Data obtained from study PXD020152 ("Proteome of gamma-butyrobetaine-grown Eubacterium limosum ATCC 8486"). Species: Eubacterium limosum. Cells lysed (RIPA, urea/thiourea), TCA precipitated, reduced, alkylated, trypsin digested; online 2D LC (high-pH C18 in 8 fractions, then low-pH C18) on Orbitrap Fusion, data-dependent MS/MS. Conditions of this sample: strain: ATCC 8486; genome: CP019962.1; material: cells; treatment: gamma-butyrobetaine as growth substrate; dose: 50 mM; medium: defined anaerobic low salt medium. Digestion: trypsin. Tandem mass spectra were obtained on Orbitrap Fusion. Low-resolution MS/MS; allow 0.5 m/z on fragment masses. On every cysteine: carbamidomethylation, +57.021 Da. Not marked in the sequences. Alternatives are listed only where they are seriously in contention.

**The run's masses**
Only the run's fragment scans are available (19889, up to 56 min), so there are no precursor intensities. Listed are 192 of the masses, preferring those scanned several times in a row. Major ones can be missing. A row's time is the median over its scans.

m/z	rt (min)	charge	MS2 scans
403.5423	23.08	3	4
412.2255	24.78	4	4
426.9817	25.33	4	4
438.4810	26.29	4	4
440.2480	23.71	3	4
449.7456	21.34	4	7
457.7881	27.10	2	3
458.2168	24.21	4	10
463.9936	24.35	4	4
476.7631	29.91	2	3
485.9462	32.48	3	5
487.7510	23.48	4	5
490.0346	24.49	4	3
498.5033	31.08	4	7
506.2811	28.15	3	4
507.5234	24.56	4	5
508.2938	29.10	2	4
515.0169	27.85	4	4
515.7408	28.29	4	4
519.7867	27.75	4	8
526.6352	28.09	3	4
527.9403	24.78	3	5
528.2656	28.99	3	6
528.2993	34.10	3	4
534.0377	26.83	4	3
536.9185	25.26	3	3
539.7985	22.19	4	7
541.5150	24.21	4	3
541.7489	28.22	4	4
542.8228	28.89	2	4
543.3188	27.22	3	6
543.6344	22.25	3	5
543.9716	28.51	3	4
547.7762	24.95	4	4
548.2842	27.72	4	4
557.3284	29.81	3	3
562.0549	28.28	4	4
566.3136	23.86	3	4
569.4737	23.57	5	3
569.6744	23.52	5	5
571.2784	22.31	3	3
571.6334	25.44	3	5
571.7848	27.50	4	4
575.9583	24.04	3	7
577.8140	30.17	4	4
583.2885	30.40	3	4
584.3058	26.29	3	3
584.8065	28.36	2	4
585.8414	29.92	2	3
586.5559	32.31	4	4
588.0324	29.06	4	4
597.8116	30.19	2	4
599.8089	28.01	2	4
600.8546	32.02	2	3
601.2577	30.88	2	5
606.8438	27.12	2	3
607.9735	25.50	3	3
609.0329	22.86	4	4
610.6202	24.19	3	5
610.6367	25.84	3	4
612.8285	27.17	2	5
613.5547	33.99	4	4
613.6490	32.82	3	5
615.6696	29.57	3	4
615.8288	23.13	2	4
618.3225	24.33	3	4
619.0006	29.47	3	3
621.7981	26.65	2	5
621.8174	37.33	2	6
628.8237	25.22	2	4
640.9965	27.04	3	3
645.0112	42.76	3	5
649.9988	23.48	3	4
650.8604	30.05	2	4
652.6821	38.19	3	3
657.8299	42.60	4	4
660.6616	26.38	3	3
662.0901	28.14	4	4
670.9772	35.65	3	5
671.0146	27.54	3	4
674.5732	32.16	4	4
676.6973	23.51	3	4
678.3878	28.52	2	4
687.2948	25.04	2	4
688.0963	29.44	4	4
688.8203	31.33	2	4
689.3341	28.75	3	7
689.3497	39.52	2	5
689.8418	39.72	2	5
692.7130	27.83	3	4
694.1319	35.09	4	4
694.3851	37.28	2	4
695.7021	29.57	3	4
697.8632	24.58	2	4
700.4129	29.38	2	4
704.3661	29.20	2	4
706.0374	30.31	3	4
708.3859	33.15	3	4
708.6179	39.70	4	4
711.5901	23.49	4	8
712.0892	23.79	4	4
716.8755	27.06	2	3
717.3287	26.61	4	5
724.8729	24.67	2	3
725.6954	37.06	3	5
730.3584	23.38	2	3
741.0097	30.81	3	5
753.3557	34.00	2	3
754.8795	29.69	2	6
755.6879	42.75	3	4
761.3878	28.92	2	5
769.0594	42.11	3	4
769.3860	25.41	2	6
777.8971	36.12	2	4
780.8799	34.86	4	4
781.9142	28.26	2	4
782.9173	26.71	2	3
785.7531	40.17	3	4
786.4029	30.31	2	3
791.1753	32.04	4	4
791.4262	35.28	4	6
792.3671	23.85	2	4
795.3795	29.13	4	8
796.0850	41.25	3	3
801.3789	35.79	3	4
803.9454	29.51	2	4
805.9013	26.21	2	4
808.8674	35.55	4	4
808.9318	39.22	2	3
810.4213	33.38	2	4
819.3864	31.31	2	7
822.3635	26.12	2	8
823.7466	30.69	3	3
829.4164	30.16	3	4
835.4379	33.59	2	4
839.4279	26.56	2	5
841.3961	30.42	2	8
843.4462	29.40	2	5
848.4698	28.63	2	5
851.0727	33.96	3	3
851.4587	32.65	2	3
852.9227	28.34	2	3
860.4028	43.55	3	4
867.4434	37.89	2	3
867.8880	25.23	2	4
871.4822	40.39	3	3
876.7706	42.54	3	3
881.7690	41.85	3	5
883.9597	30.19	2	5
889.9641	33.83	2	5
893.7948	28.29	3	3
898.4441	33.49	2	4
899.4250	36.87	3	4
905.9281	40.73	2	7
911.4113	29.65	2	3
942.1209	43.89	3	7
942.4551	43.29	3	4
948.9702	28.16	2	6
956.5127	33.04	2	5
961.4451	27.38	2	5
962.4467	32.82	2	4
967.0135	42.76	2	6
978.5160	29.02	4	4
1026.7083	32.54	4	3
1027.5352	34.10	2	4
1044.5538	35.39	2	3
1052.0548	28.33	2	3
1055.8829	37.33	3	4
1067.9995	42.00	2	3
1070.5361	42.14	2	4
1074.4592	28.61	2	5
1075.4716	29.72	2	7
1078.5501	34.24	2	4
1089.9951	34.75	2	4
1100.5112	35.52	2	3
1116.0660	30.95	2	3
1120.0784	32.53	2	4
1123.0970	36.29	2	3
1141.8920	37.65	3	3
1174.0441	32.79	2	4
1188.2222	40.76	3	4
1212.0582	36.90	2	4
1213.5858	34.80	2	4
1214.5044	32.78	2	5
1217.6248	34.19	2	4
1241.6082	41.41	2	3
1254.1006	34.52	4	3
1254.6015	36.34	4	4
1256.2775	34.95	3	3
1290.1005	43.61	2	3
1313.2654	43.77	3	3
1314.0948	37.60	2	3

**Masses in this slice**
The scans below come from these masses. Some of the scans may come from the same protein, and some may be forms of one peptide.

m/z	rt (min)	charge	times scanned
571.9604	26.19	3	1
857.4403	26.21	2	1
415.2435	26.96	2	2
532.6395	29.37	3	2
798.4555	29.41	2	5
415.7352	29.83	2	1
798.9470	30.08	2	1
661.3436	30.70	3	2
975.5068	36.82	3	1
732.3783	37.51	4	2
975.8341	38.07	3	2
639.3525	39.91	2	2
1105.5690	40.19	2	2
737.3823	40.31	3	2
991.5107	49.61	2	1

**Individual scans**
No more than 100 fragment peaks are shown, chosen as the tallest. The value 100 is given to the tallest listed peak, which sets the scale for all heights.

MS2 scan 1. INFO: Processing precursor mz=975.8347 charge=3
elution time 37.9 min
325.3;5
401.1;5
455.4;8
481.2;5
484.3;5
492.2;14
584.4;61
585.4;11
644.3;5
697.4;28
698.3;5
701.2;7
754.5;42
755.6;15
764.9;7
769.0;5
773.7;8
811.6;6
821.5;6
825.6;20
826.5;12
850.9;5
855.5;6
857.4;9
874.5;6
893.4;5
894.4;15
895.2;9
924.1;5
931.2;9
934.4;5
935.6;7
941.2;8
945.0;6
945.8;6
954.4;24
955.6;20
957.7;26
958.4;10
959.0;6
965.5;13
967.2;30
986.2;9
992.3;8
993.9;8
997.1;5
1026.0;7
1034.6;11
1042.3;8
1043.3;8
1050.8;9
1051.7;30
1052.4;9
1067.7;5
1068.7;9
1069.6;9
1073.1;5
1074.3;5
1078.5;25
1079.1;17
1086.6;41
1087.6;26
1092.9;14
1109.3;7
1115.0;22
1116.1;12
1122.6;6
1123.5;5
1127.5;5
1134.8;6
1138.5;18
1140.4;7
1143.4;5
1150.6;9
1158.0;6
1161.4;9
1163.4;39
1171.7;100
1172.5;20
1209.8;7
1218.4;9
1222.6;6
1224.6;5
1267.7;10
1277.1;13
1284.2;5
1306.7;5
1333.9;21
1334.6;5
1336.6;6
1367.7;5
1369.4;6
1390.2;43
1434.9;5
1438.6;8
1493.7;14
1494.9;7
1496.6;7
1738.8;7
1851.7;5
First choice: YN(+0.98)GGVPKDELNNENLEALEAGLPNLLK
Assignment confidence: fairly high, 85%
Could also be: n/a
Peak annotations: 481.2 [b9 2+], 492.2 [b5], 584.4 [y5], 585.4 [y5 isotope], 697.4 [y6], 698.3 [y6 isotope], 754.5 [y7], 755.6 [y7 isotope], 773.7 [b14 2+ or y21-H2O 3+], 825.6 [y8], 826.5 [y8 isotope], 894.4 [b16 2+], 954.4 [y9], 1067.7 [y10], 1086.6 [b20 2+], 1115.0 [b21 2+], 1138.5 [y11], 1171.7 [b22 2+], 1267.7 [y12], 1277.1 [b24 2+], 1333.9 [b25 2+], 1390.2 [b26 2+]

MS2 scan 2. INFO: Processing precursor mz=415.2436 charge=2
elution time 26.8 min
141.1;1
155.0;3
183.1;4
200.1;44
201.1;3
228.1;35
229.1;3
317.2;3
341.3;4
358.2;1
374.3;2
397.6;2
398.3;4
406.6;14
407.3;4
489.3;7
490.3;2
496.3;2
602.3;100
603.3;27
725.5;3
First choice: NIIDGLGK
Assignment confidence: high, 99%
Could also be: n/a
Peak annotations: 200.1 [a2], 228.1 [b2], 317.2 [y3], 341.3 [b3], 374.3 [y4], 489.3 [y5], 490.3 [y5 isotope], 496.3 [b5-NH3], 602.3 [y6], 603.3 [y6 isotope]

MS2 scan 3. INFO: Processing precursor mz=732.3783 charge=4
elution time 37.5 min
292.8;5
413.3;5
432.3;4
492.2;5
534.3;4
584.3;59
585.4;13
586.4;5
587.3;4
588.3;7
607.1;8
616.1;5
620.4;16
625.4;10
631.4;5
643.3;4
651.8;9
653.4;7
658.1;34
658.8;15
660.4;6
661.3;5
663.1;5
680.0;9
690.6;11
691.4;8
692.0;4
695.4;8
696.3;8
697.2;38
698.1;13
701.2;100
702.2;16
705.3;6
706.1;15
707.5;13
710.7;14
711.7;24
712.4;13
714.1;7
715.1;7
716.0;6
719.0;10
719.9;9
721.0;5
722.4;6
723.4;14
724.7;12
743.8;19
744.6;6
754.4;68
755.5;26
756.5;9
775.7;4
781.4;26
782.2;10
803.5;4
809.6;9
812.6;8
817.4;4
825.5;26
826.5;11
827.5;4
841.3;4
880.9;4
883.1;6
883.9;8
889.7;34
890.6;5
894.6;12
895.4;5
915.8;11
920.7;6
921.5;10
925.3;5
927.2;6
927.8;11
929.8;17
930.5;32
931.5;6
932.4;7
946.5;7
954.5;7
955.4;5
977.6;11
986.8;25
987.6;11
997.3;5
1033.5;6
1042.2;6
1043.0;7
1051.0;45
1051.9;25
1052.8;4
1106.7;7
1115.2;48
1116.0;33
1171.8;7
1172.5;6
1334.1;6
First choice: YN(+0.98)GGVPKDELNNENLEALEAGLPNLLK via the M+1 peak
Assignment confidence: medium, 65%
Could also be: YNGGVPKDELNN(+0.98)ENLEALEAGLPNLLK via the M+1 peak, very low, 10%; YNGGVPKDELN(+0.98)NENLEALEAGLPNLLK via the M+1 peak, very low, 10%
Peak annotations (top candidate): 492.2 [b5], 584.3 [y5], 585.4 [y5 isotope], 651.8 [b12 2+], 697.2 [y6], 698.1 [y6 isotope], 707.5 [b13-H2O 2+], 754.4 [y7], 755.5 [y7 isotope], 812.6 [y15 2+], 825.5 [y8], 826.5 [y8 isotope], 894.6 [b16 2+], 929.8 [b17 2+], 954.5 [y9], 977.6 [b18-H2O 2+], 986.8 [b18 2+], 1051.0 [b19 2+], 1115.2 [b21 2+]

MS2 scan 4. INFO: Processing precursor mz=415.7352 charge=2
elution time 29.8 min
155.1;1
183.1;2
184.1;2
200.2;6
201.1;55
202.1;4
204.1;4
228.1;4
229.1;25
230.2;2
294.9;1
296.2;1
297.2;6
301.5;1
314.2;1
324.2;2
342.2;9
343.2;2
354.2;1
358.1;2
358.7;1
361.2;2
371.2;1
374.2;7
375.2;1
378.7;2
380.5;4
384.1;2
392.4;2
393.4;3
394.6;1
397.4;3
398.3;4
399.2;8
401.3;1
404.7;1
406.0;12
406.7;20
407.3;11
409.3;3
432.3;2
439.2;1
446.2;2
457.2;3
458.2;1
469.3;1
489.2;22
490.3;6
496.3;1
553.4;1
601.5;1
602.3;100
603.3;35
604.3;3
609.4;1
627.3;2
Against scan 2, the neutral mass is about 0.98 Da heavier. Shared peaks include that scan's y4, y5 and y6.
First choice: N(+0.98)IIDGLGK
Assignment confidence: high, 98%
Could also be: n/a
Peak annotations: 201.1 [a2], 204.1 [y2], 229.1 [b2], 342.2 [b3], 374.2 [y4], 375.2 [y4 isotope], 406.7 [prec-H2O 2+], 457.2 [b4], 458.2 [b4 isotope], 489.2 [y5], 490.3 [y5 isotope], 602.3 [y6], 603.3 [y6 isotope], 627.3 [b6]

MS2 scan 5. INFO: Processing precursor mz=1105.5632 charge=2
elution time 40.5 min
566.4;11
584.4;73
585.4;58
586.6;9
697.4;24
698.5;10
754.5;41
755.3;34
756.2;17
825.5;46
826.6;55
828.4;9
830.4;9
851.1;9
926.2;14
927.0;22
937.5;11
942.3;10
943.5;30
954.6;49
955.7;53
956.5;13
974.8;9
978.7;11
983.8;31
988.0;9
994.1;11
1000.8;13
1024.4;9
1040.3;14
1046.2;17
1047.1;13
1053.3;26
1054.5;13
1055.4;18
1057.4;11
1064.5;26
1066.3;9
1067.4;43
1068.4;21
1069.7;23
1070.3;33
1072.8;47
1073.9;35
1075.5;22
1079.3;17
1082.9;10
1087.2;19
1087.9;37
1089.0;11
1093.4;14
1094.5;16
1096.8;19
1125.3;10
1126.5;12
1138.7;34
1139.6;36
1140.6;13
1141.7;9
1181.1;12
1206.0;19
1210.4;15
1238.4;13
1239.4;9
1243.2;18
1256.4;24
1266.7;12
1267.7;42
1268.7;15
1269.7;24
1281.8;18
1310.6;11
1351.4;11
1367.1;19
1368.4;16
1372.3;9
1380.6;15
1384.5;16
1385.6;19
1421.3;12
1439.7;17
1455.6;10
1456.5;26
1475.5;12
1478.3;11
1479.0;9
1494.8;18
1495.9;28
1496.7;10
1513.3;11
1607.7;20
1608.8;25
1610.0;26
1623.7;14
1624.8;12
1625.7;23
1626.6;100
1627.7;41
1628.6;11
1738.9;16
Relative to scan 1, this peptide measures about 715.37 Da lighter. The peaks in common include scan 1's y5, y6, y7, y8, y9, y11 and y12.
First choice: DELNNEN(+0.98)LEALEAGLPNLLK
Assignment confidence: low, 60%
Could also be: DELNN(+0.98)ENLEALEAGLPNLLK, very low, 25%; DELN(+0.98)NENLEALEAGLPNLLK, very low, 10%
Too few site-determining ions to place the modification firmly.
Peak annotations (top candidate): 566.4 [y5-H2O], 584.4 [y5], 697.4 [y6], 698.5 [y6 isotope], 754.5 [y7], 825.5 [y8], 830.4 [b7], 927.0 [y17 2+], 943.5 [b8], 954.6 [y9], 983.8 [y18 2+], 1055.4 [b9-NH3], 1096.8 [prec-H2O 2+], 1126.5 [b10-NH3], 1138.7 [y11], 1267.7 [y12], 1268.7 [y12 isotope], 1385.6 [b12], 1495.9 [y14], 1496.7 [y14 isotope], 1608.8 [b15-H2O], 1610.0 [b15-H2O isotope], 1624.8 [y15], 1626.6 [b15], 1627.7 [b15 isotope], 1738.9 [y16]

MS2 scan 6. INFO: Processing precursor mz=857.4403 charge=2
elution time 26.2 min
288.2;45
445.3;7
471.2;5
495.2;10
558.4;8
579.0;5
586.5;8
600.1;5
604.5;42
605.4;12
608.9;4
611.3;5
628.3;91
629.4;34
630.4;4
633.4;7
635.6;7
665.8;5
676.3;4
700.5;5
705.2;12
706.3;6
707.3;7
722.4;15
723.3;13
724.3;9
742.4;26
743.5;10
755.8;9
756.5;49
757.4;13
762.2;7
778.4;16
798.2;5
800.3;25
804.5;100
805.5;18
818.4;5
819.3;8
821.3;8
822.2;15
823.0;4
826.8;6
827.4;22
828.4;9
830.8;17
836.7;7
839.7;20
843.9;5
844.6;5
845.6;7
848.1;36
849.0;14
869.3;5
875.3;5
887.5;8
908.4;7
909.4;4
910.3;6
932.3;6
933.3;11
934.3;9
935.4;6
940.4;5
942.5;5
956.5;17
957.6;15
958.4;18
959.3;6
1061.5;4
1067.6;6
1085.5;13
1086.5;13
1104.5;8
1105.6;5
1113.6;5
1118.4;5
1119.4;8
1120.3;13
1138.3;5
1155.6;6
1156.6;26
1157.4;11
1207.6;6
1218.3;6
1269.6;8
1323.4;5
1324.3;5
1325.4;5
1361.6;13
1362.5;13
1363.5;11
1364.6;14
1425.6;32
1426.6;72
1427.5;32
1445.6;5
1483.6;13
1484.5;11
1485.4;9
First choice: SDIEIAQ(+0.98)EAKPQDIR
Assignment confidence: fairly high, 85%
Could also be: n/a
Peak annotations: 288.2 [y2 or a3], 445.3 [b4], 558.4 [b5], 628.3 [y5], 629.4 [y5 isotope], 756.5 [y6], 757.4 [y6 isotope], 827.4 [y7], 828.4 [y7 isotope], 848.1 [prec-H2O 2+], 869.3 [b8-H2O], 887.5 [b8], 940.4 [b9-H2O], 956.5 [y8], 958.4 [b9], 959.3 [b9 isotope], 1067.6 [y9-H2O], 1085.5 [y9], 1086.5 [b10], 1155.6 [a11], 1156.6 [y10], 1157.4 [y10 isotope], 1269.6 [y11], 1426.6 [b13], 1427.5 [b13 isotope]

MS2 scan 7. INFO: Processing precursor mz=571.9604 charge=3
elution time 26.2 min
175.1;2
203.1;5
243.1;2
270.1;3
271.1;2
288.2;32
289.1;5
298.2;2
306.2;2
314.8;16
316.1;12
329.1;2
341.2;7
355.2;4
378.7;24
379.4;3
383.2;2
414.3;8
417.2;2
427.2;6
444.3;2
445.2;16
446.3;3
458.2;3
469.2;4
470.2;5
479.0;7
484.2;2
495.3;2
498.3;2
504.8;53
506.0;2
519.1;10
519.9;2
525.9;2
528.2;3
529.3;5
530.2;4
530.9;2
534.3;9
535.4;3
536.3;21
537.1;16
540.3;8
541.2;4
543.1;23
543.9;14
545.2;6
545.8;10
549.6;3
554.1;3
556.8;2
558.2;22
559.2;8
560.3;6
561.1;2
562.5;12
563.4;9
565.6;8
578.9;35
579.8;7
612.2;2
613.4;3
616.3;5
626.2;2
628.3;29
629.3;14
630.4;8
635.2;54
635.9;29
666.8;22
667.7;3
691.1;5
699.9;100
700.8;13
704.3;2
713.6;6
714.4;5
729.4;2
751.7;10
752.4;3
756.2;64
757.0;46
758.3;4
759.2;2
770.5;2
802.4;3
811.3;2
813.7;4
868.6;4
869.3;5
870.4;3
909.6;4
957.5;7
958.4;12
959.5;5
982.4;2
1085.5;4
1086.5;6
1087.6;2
Same neutral mass as scan 6, in a different charge state and at about the same time. Recurring here: scan 6's b4, b5, b9, b10, y5 and y9.
First choice: SDIEIAQ(+0.98)EAKPQDIR
Assignment confidence: fairly high, 90%
Could also be: n/a
Peak annotations: 203.1 [b2], 288.2 [y2], 314.8 [y5 2+], 316.1 [b3], 378.7 [y6 2+], 414.3 [y7 2+], 427.2 [b4-H2O], 445.2 [b4], 446.3 [b4 isotope], 504.8 [y13 3+], 534.3 [y9-H2O 2+], 543.1 [y14 3+ or y9 2+], 558.2 [b5], 559.2 [b5 isotope], 578.9 [y10 2+], 628.3 [y5], 635.2 [y11 2+], 699.9 [y12 2+], 756.2 [y13 2+ or y6], 869.3 [b8-H2O], 958.4 [b9], 959.5 [b9 isotope], 1085.5 [y9], 1086.5 [b10], 1087.6 [b10 isotope]

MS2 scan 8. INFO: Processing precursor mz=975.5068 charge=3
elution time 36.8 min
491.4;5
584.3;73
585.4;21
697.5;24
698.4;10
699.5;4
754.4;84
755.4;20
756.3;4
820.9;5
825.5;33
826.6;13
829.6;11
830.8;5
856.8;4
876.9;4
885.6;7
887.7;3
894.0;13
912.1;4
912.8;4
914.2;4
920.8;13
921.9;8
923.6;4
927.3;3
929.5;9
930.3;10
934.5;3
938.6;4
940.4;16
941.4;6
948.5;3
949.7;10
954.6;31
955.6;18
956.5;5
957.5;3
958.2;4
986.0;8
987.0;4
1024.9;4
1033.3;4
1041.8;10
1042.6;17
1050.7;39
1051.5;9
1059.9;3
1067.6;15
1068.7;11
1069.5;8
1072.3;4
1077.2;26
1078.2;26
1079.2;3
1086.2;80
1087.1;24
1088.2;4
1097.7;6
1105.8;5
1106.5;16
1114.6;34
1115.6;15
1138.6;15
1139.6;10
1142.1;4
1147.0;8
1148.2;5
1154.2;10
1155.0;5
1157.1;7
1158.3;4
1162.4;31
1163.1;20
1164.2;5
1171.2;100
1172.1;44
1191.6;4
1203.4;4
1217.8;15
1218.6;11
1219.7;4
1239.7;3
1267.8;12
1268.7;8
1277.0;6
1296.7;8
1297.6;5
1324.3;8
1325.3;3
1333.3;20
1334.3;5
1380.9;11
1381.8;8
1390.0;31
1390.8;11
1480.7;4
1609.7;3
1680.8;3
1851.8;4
Relative to scan 1, this peptide measures about 0.98 Da lighter. The peaks in common include that scan's b26 2+, y5, y6, y7, y8, y9, y10 and y11.
First choice: YNGGVPKDELNNENLEALEAGLPNLLK
Assignment confidence: high, 99%
Could also be: n/a
Peak annotations: 584.3 [y5], 585.4 [y5 isotope], 697.5 [y6], 698.4 [y6 isotope], 754.4 [y7], 755.4 [y7 isotope], 825.5 [y8], 826.6 [y8 isotope], 829.6 [b15 2+], 894.0 [b16 2+], 929.5 [b17 2+], 954.6 [y9], 955.6 [y9 isotope], 986.0 [b18 2+], 1050.7 [b19 2+], 1067.6 [y10], 1068.7 [y10 isotope], 1077.2 [b20-H2O 2+], 1086.2 [b20 2+], 1114.6 [b21 2+], 1138.6 [y11], 1139.6 [y11 isotope], 1171.2 [b22 2+], 1217.8 [y22 2+], 1267.8 [y12 or b24-H2O 2+], 1324.3 [y25 2+ or b25-H2O 2+], 1333.3 [b25 2+], 1380.9 [y13 or b26-H2O 2+], 1390.0 [b26 2+], 1851.8 [y17]

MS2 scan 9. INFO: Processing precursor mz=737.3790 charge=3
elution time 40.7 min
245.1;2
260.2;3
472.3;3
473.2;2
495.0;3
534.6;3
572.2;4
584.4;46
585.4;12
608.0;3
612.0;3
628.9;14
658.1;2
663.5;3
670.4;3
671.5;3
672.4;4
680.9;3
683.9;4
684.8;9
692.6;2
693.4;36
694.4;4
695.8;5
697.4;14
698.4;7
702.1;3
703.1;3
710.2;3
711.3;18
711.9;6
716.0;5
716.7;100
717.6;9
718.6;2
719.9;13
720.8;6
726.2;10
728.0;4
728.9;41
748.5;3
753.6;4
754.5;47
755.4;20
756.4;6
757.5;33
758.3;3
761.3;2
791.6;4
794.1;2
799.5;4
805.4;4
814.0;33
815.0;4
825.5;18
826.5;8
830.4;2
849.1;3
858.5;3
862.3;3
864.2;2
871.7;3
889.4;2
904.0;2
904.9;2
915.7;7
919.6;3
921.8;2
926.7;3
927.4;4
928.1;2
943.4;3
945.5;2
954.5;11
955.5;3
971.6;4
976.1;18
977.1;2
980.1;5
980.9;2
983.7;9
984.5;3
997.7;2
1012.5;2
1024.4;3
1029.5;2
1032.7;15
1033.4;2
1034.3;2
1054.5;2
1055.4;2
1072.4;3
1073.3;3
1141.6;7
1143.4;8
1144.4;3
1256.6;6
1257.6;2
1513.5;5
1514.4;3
Relative to scan 1, this peptide measures about 715.37 Da lighter. Shared peaks include that scan's y5, y6, y7, y8 and y9. Shifted by that mass, divided by the ion's charge: that scan's b20 2+ to 728.9 (b13 2+ here), b21 2+ to 757.5 (b14 2+ here), b22 2+ to 814.0 (b15 2+ here), b25 2+ to 976.1 (b18 2+ here), b26 2+ to 1032.7 (b19 2+ here).
First choice: DELN(+0.98)NENLEALEAGLPNLLK
Assignment confidence: medium, 65%
Could also be: DELNN(+0.98)ENLEALEAGLPNLLK, very low, 20%; DELNNEN(+0.98)LEALEAGLPNLLK, very low, 15%
Too few site-determining ions to place the modification firmly.
Peak annotations (top candidate): 245.1 [b2], 260.2 [y2], 572.2 [b10 2+], 584.4 [y5], 585.4 [y5 isotope], 628.9 [b11 2+], 684.8 [b12-H2O 2+ or b12-NH3 2+], 693.4 [b12 2+], 697.4 [y6], 698.4 [y6 isotope], 719.9 [b13-H2O 2+], 728.9 [b13 2+], 754.5 [y7], 755.4 [y7 isotope], 757.5 [b14 2+], 814.0 [b15 2+], 825.5 [y8], 826.5 [y8 isotope], 830.4 [b7], 862.3 [b16 2+], 943.4 [b8], 954.5 [y9], 955.5 [y9 isotope], 976.1 [b18 2+], 983.7 [y18 2+], 1032.7 [b19 2+], 1055.4 [b9-NH3], 1072.4 [b9], 1143.4 [b10], 1144.4 [b10 isotope], 1256.6 [b11], 1257.6 [b11 isotope], 1513.5 [b14], 1514.4 [b14 isotope]

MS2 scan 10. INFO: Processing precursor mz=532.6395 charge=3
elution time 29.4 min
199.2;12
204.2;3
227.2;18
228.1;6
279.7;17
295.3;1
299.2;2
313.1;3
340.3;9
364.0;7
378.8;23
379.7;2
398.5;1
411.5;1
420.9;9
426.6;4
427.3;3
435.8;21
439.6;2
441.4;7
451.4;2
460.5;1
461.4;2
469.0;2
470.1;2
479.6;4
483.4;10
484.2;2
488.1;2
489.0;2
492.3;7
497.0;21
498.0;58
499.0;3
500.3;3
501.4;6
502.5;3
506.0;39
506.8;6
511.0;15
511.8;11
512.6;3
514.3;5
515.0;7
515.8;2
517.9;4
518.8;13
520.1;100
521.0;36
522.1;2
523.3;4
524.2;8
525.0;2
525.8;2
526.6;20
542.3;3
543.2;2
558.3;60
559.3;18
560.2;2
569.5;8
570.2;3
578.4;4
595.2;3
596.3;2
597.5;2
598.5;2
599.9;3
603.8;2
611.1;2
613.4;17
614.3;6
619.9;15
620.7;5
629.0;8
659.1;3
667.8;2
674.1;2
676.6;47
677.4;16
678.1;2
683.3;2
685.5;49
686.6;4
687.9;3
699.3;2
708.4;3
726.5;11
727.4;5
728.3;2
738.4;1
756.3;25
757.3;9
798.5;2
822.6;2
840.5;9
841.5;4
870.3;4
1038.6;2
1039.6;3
First choice: LILTTAINPTPAGEGK
Assignment confidence: high, 99%
Could also be: n/a
Peak annotations: 199.2 [a2], 204.2 [y2], 227.2 [b2], 279.7 [y6 2+], 340.3 [b3], 378.8 [y8 2+], 420.9 [b8 2+], 435.8 [y9 2+], 441.4 [b4], 483.4 [y10-H2O 2+], 492.3 [y10 2+], 511.0 [b10-H2O 2+], 518.8 [y11-H2O 2+], 520.1 [b10 2+], 526.6 [prec-H2O 3+], 542.3 [b5], 558.3 [y6], 559.3 [y6 isotope], 569.5 [y12-H2O 2+], 578.4 [y12 2+], 613.4 [b6], 614.3 [b6 isotope], 619.9 [y13-H2O 2+], 629.0 [y13 2+], 676.6 [y14-H2O 2+], 685.5 [y14 2+], 708.4 [b7-H2O], 726.5 [b7], 727.4 [b7 isotope], 756.3 [y8], 757.3 [y8 isotope], 840.5 [b8], 841.5 [b8 isotope], 870.3 [y9], 1038.6 [b10]

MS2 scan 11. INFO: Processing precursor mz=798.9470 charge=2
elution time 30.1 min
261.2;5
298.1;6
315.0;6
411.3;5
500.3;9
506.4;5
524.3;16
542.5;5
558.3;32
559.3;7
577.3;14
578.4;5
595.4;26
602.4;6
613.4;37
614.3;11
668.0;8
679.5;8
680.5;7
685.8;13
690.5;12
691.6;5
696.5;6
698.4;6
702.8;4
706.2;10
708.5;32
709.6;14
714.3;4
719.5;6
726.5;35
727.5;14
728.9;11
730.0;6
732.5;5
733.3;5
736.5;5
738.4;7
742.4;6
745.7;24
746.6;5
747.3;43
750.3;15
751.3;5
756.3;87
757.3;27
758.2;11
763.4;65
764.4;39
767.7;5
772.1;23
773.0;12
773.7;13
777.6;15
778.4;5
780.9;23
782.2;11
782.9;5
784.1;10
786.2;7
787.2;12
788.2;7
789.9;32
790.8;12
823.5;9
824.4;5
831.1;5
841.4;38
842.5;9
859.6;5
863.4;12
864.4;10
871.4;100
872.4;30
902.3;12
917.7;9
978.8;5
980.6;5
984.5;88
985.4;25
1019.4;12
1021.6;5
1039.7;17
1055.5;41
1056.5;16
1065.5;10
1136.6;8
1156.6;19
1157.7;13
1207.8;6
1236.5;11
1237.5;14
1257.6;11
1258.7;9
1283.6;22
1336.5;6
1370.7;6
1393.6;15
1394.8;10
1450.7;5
Compared with scan 10, the neutral mass is about 0.98 Da heavier. The peaks in common include scan 10's b5, b6, b7, y6, y8 and y14 2+.
First choice: LILTTAIN(+0.98)PTPAGEGK
Assignment confidence: high, 99%
Could also be: n/a
Peak annotations: 524.3 [b5-H2O], 542.5 [b5], 558.3 [y6], 559.3 [y6 isotope], 595.4 [b6-H2O], 613.4 [b6], 614.3 [b6 isotope], 685.8 [y14 2+], 708.5 [b7-H2O], 709.6 [b7-H2O isotope], 726.5 [b7], 727.5 [b7 isotope], 738.4 [y8-H2O], 742.4 [y15 2+], 756.3 [y8], 757.3 [y8 isotope], 789.9 [prec-H2O 2+], 823.5 [b8-H2O], 841.4 [b8], 842.5 [b8 isotope], 871.4 [y9], 872.4 [y9 isotope], 984.5 [y10], 985.4 [y10 isotope], 1021.6 [b10-H2O], 1039.7 [b10], 1055.5 [y11], 1056.5 [y11 isotope], 1136.6 [b11], 1156.6 [y12], 1157.7 [y12 isotope], 1207.8 [b12], 1257.6 [y13], 1258.7 [y13 isotope], 1370.7 [y14], 1393.6 [b14], 1394.8 [b14 isotope], 1450.7 [b15]

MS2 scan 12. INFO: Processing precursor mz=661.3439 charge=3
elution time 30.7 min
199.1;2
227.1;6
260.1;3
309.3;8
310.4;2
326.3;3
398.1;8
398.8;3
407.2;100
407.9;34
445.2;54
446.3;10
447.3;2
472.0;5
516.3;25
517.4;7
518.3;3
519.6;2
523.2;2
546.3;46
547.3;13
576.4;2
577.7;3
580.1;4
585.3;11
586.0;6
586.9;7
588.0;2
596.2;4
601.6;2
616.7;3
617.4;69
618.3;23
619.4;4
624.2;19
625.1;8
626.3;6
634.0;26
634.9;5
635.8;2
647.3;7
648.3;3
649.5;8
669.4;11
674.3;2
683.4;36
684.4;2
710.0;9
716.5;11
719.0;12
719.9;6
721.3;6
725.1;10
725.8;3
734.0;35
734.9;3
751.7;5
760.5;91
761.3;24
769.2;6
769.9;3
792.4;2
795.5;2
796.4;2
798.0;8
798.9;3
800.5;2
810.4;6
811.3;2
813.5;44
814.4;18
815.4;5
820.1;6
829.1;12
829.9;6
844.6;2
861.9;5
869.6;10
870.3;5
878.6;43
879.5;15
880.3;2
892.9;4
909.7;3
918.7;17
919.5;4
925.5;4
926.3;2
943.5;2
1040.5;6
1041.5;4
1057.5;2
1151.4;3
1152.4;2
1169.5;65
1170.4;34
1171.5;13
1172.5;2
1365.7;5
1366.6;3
First choice: IIVGYTYDDEPVTAGQLK
Assignment confidence: high, 99%
Could also be: n/a
Peak annotations: 199.1 [a2], 227.1 [b2], 260.1 [y2], 326.3 [b3], 407.2 [y8 2+], 445.2 [y4], 446.3 [y4 isotope], 472.0 [y9 2+], 516.3 [y5], 517.4 [y5 isotope], 546.3 [b5], 547.3 [b5 isotope], 585.3 [b10 2+], 586.9 [y11 2+], 617.4 [y6], 618.3 [y6 isotope], 634.0 [b11 2+], 647.3 [b6], 648.3 [b6 isotope], 683.4 [b12 2+], 710.0 [y13-H2O 2+], 716.5 [y7], 719.0 [y13 2+], 725.1 [b13-H2O 2+], 734.0 [b13 2+], 760.5 [b14-H2O 2+], 792.4 [b7-H2O], 795.5 [y8-H2O], 798.0 [b15 2+], 800.5 [y14 2+], 810.4 [b7], 811.3 [b7 isotope], 813.5 [y8], 814.4 [y8 isotope], 829.1 [y15 2+], 861.9 [b16 2+], 869.6 [y16-H2O 2+], 878.6 [y16 2+], 918.7 [b17 2+], 925.5 [b8], 926.3 [b8 isotope], 1040.5 [b9], 1041.5 [b9 isotope], 1057.5 [y10], 1169.5 [b10], 1170.4 [b10 isotope], 1365.7 [b12], 1366.6 [b12 isotope]

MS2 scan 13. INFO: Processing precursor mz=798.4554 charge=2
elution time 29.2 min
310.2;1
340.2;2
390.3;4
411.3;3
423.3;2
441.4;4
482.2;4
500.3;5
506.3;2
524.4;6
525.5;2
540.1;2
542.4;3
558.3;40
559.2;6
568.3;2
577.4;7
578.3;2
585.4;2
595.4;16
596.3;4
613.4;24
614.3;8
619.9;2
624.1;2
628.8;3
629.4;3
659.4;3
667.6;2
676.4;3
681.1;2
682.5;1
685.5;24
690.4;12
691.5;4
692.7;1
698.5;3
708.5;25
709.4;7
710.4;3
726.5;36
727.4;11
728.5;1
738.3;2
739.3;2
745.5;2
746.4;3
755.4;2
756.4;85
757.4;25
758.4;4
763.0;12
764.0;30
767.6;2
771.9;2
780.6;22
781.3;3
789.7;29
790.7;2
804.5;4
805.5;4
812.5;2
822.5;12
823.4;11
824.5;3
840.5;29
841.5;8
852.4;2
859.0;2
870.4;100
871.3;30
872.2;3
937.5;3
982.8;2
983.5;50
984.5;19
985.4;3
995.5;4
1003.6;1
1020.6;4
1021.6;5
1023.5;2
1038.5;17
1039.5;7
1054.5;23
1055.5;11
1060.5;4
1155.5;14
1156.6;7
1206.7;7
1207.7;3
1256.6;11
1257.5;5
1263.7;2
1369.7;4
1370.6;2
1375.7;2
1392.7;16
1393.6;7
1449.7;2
The same neutral mass as scan 10, at another charge and at about the same time. The peaks in common include that scan's b7, b8, b10, y6, y8, y9, y13 2+ and y14 2+.
First choice: LILTTAINPTPAGEGK
Assignment confidence: high, 99%
Could also be: n/a
Peak annotations: 340.2 [b3], 390.3 [y4], 441.4 [b4], 524.4 [b5-H2O], 525.5 [b5-H2O isotope], 542.4 [b5], 558.3 [y6], 559.2 [y6 isotope], 585.4 [a6], 595.4 [b6-H2O], 613.4 [b6], 614.3 [b6 isotope], 628.8 [y13 2+], 659.4 [y7], 685.5 [y14 2+], 698.5 [a7], 708.5 [b7-H2O], 726.5 [b7], 727.4 [b7 isotope], 738.3 [y8-H2O], 756.4 [y8], 757.4 [y8 isotope], 789.7 [prec-H2O 2+], 822.5 [b8-H2O], 840.5 [b8], 841.5 [b8 isotope], 870.4 [y9], 871.3 [y9 isotope], 937.5 [b9], 983.5 [y10], 984.5 [y10 isotope], 1020.6 [b10-H2O], 1021.6 [b10-NH3], 1038.5 [b10], 1039.5 [b10 isotope], 1054.5 [y11], 1055.5 [y11 isotope], 1155.5 [y12], 1156.6 [y12 isotope], 1206.7 [b12], 1207.7 [b12 isotope], 1256.6 [y13], 1257.5 [y13 isotope], 1263.7 [b13], 1369.7 [y14], 1370.6 [y14 isotope], 1392.7 [b14], 1393.6 [b14 isotope], 1449.7 [b15]

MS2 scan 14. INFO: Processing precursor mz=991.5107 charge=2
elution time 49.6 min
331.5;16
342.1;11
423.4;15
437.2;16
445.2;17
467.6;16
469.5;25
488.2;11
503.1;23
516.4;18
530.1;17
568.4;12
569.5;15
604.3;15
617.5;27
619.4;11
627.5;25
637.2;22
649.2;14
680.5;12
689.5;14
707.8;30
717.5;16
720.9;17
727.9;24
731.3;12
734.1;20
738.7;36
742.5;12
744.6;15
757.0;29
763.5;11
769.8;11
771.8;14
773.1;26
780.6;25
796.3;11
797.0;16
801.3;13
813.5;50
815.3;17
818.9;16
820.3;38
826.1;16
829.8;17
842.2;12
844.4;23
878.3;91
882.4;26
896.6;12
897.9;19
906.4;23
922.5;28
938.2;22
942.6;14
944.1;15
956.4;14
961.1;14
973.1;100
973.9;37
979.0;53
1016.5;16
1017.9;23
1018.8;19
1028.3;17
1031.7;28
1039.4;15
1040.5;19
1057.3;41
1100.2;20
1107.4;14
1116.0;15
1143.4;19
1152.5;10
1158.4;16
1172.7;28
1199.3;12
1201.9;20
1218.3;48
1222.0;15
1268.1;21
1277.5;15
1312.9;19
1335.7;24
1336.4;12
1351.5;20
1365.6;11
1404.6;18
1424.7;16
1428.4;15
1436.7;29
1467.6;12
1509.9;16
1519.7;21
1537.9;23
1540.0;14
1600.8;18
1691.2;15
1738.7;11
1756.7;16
Same neutral mass as scan 12, at another charge, but 19 min later. Recurring here: that scan's b9, b12, y4, y5, y6, y8, y10 and y16 2+.
First choice: IIVGYTYDDEPVTAGQLK
Assignment confidence: high, 99%
Could also be: n/a
Peak annotations: 445.2 [y4], 516.4 [y5], 617.5 [y6], 619.4 [a6], 813.5 [y8], 878.3 [y16 2+], 942.6 [y9], 1040.5 [b9], 1057.3 [y10], 1172.7 [y11], 1335.7 [y12], 1365.6 [b12], 1436.7 [y13], 1537.9 [b14]

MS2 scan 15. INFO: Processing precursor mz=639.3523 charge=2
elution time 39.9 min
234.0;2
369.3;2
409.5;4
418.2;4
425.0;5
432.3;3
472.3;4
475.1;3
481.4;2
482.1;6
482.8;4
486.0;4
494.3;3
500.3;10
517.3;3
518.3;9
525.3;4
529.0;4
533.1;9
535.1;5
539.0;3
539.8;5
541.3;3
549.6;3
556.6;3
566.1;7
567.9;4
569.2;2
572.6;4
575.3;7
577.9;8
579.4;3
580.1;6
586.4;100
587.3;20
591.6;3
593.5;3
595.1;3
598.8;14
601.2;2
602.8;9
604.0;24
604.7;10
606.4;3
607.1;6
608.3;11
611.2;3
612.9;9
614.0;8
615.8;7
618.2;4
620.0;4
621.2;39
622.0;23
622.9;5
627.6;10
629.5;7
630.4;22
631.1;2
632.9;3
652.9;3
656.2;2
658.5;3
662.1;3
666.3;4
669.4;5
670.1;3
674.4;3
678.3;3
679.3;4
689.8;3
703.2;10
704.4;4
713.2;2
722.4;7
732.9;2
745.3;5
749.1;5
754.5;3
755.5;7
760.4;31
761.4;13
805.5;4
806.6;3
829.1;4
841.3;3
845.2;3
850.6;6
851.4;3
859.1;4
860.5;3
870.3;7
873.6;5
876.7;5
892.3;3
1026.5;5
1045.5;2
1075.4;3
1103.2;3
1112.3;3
First choice: TTTTIGVADALSK
Assignment confidence: high, 99%
Could also be: n/a
Peak annotations: 234.0 [y2], 418.2 [y4], 500.3 [b5-H2O], 518.3 [b5], 533.1 [y5], 575.3 [b6], 630.4 [prec-H2O 2+], 674.4 [b7], 703.2 [y7], 745.3 [b8], 760.4 [y8], 761.4 [y8 isotope], 860.5 [b9], 873.6 [y9], 1026.5 [b11-H2O]

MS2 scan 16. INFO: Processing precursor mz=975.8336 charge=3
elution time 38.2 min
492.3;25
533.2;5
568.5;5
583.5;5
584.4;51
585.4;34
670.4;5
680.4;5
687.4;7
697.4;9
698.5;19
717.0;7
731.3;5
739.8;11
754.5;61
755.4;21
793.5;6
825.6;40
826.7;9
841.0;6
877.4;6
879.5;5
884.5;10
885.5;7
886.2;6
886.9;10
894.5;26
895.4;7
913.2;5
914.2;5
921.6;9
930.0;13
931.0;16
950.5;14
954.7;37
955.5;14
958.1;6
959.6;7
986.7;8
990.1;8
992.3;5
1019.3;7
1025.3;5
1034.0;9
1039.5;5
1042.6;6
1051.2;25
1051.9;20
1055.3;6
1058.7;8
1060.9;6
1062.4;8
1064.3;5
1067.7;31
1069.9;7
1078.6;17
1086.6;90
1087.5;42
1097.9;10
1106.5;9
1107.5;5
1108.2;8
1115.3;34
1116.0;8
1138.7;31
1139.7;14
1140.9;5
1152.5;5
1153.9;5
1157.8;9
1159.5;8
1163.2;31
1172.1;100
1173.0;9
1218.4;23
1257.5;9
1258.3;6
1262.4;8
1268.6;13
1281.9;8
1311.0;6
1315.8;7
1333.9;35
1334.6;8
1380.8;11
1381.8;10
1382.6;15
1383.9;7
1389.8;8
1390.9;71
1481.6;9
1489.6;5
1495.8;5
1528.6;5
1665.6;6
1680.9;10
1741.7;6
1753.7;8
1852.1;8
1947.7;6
The same precursor as scan 1 and at about the same time. The peaks in common include that scan's b25 2+, y5, y6, y7, y8, y9, y10 and y11.
First choice: YN(+0.98)GGVPKDELNNENLEALEAGLPNLLK
Assignment confidence: low, 55%
Could also be: YNGGVPKDELNNEN(+0.98)LEALEAGLPNLLK, very low, 20%; YNGGVPKDELNN(+0.98)ENLEALEAGLPNLLK, very low, 5%; YNGGVPKDELN(+0.98)NENLEALEAGLPNLLK, very low, 5%
Too few site-determining ions to place the modification firmly.
Peak annotations (top candidate): 492.3 [b5], 584.4 [y5], 697.4 [y6], 754.5 [y7], 755.4 [y7 isotope], 825.6 [y8], 826.7 [y8 isotope], 894.5 [b16 2+], 930.0 [b17 2+], 954.7 [y9], 955.5 [y9 isotope], 986.7 [b18 2+], 1051.2 [b19 2+], 1067.7 [y10], 1086.6 [b20 2+], 1115.3 [b21 2+], 1138.7 [y11], 1139.7 [y11 isotope], 1333.9 [b25 2+], 1380.8 [y13], 1852.1 [y17]

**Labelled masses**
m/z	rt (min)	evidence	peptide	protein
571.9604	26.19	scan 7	SDIEIAQ(+0.98)EAKPQDIR	fhs
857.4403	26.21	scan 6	SDIEIAQ(+0.98)EAKPQDIR	fhs
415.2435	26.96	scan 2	NIIDGLGK	fhs
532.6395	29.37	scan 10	LILTTAINPTPAGEGK	fhs
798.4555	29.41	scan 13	LILTTAINPTPAGEGK	fhs
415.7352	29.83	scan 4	N(+0.98)IIDGLGK	fhs
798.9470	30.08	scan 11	LILTTAIN(+0.98)PTPAGEGK	fhs
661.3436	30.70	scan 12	IIVGYTYDDEPVTAGQLK	fhs
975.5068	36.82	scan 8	YNGGVPKDELNNENLEALEAGLPNLLK	fhs
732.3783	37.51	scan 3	YN(+0.98)GGVPKDELNNENLEALEAGLPNLLK via the M+1 peak (uncertain)	fhs, if the peptide is right
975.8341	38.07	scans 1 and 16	YN(+0.98)GGVPKDELNNENLEALEAGLPNLLK	fhs
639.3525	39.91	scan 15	TTTTIGVADALSK	fhs
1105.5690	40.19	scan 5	DELNNEN(+0.98)LEALEAGLPNLLK (site uncertain)	fhs
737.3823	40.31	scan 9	DELN(+0.98)NENLEALEAGLPNLLK (site uncertain)	fhs
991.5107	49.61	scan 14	IIVGYTYDDEPVTAGQLK	fhs

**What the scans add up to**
- Scans 1, 2, 4, 5, 6, 7, 8, 9, 10, 11, 12, 13, 14, 15 and 16: 7 peptides of Formate--tetrahydrofolate ligase (fhs, A0AAC9QSG9). These scans cover residues 5-19, 57-85, 177-184, 223-240 and 338-364 of its 559 residues. Scan 3 may belong here too.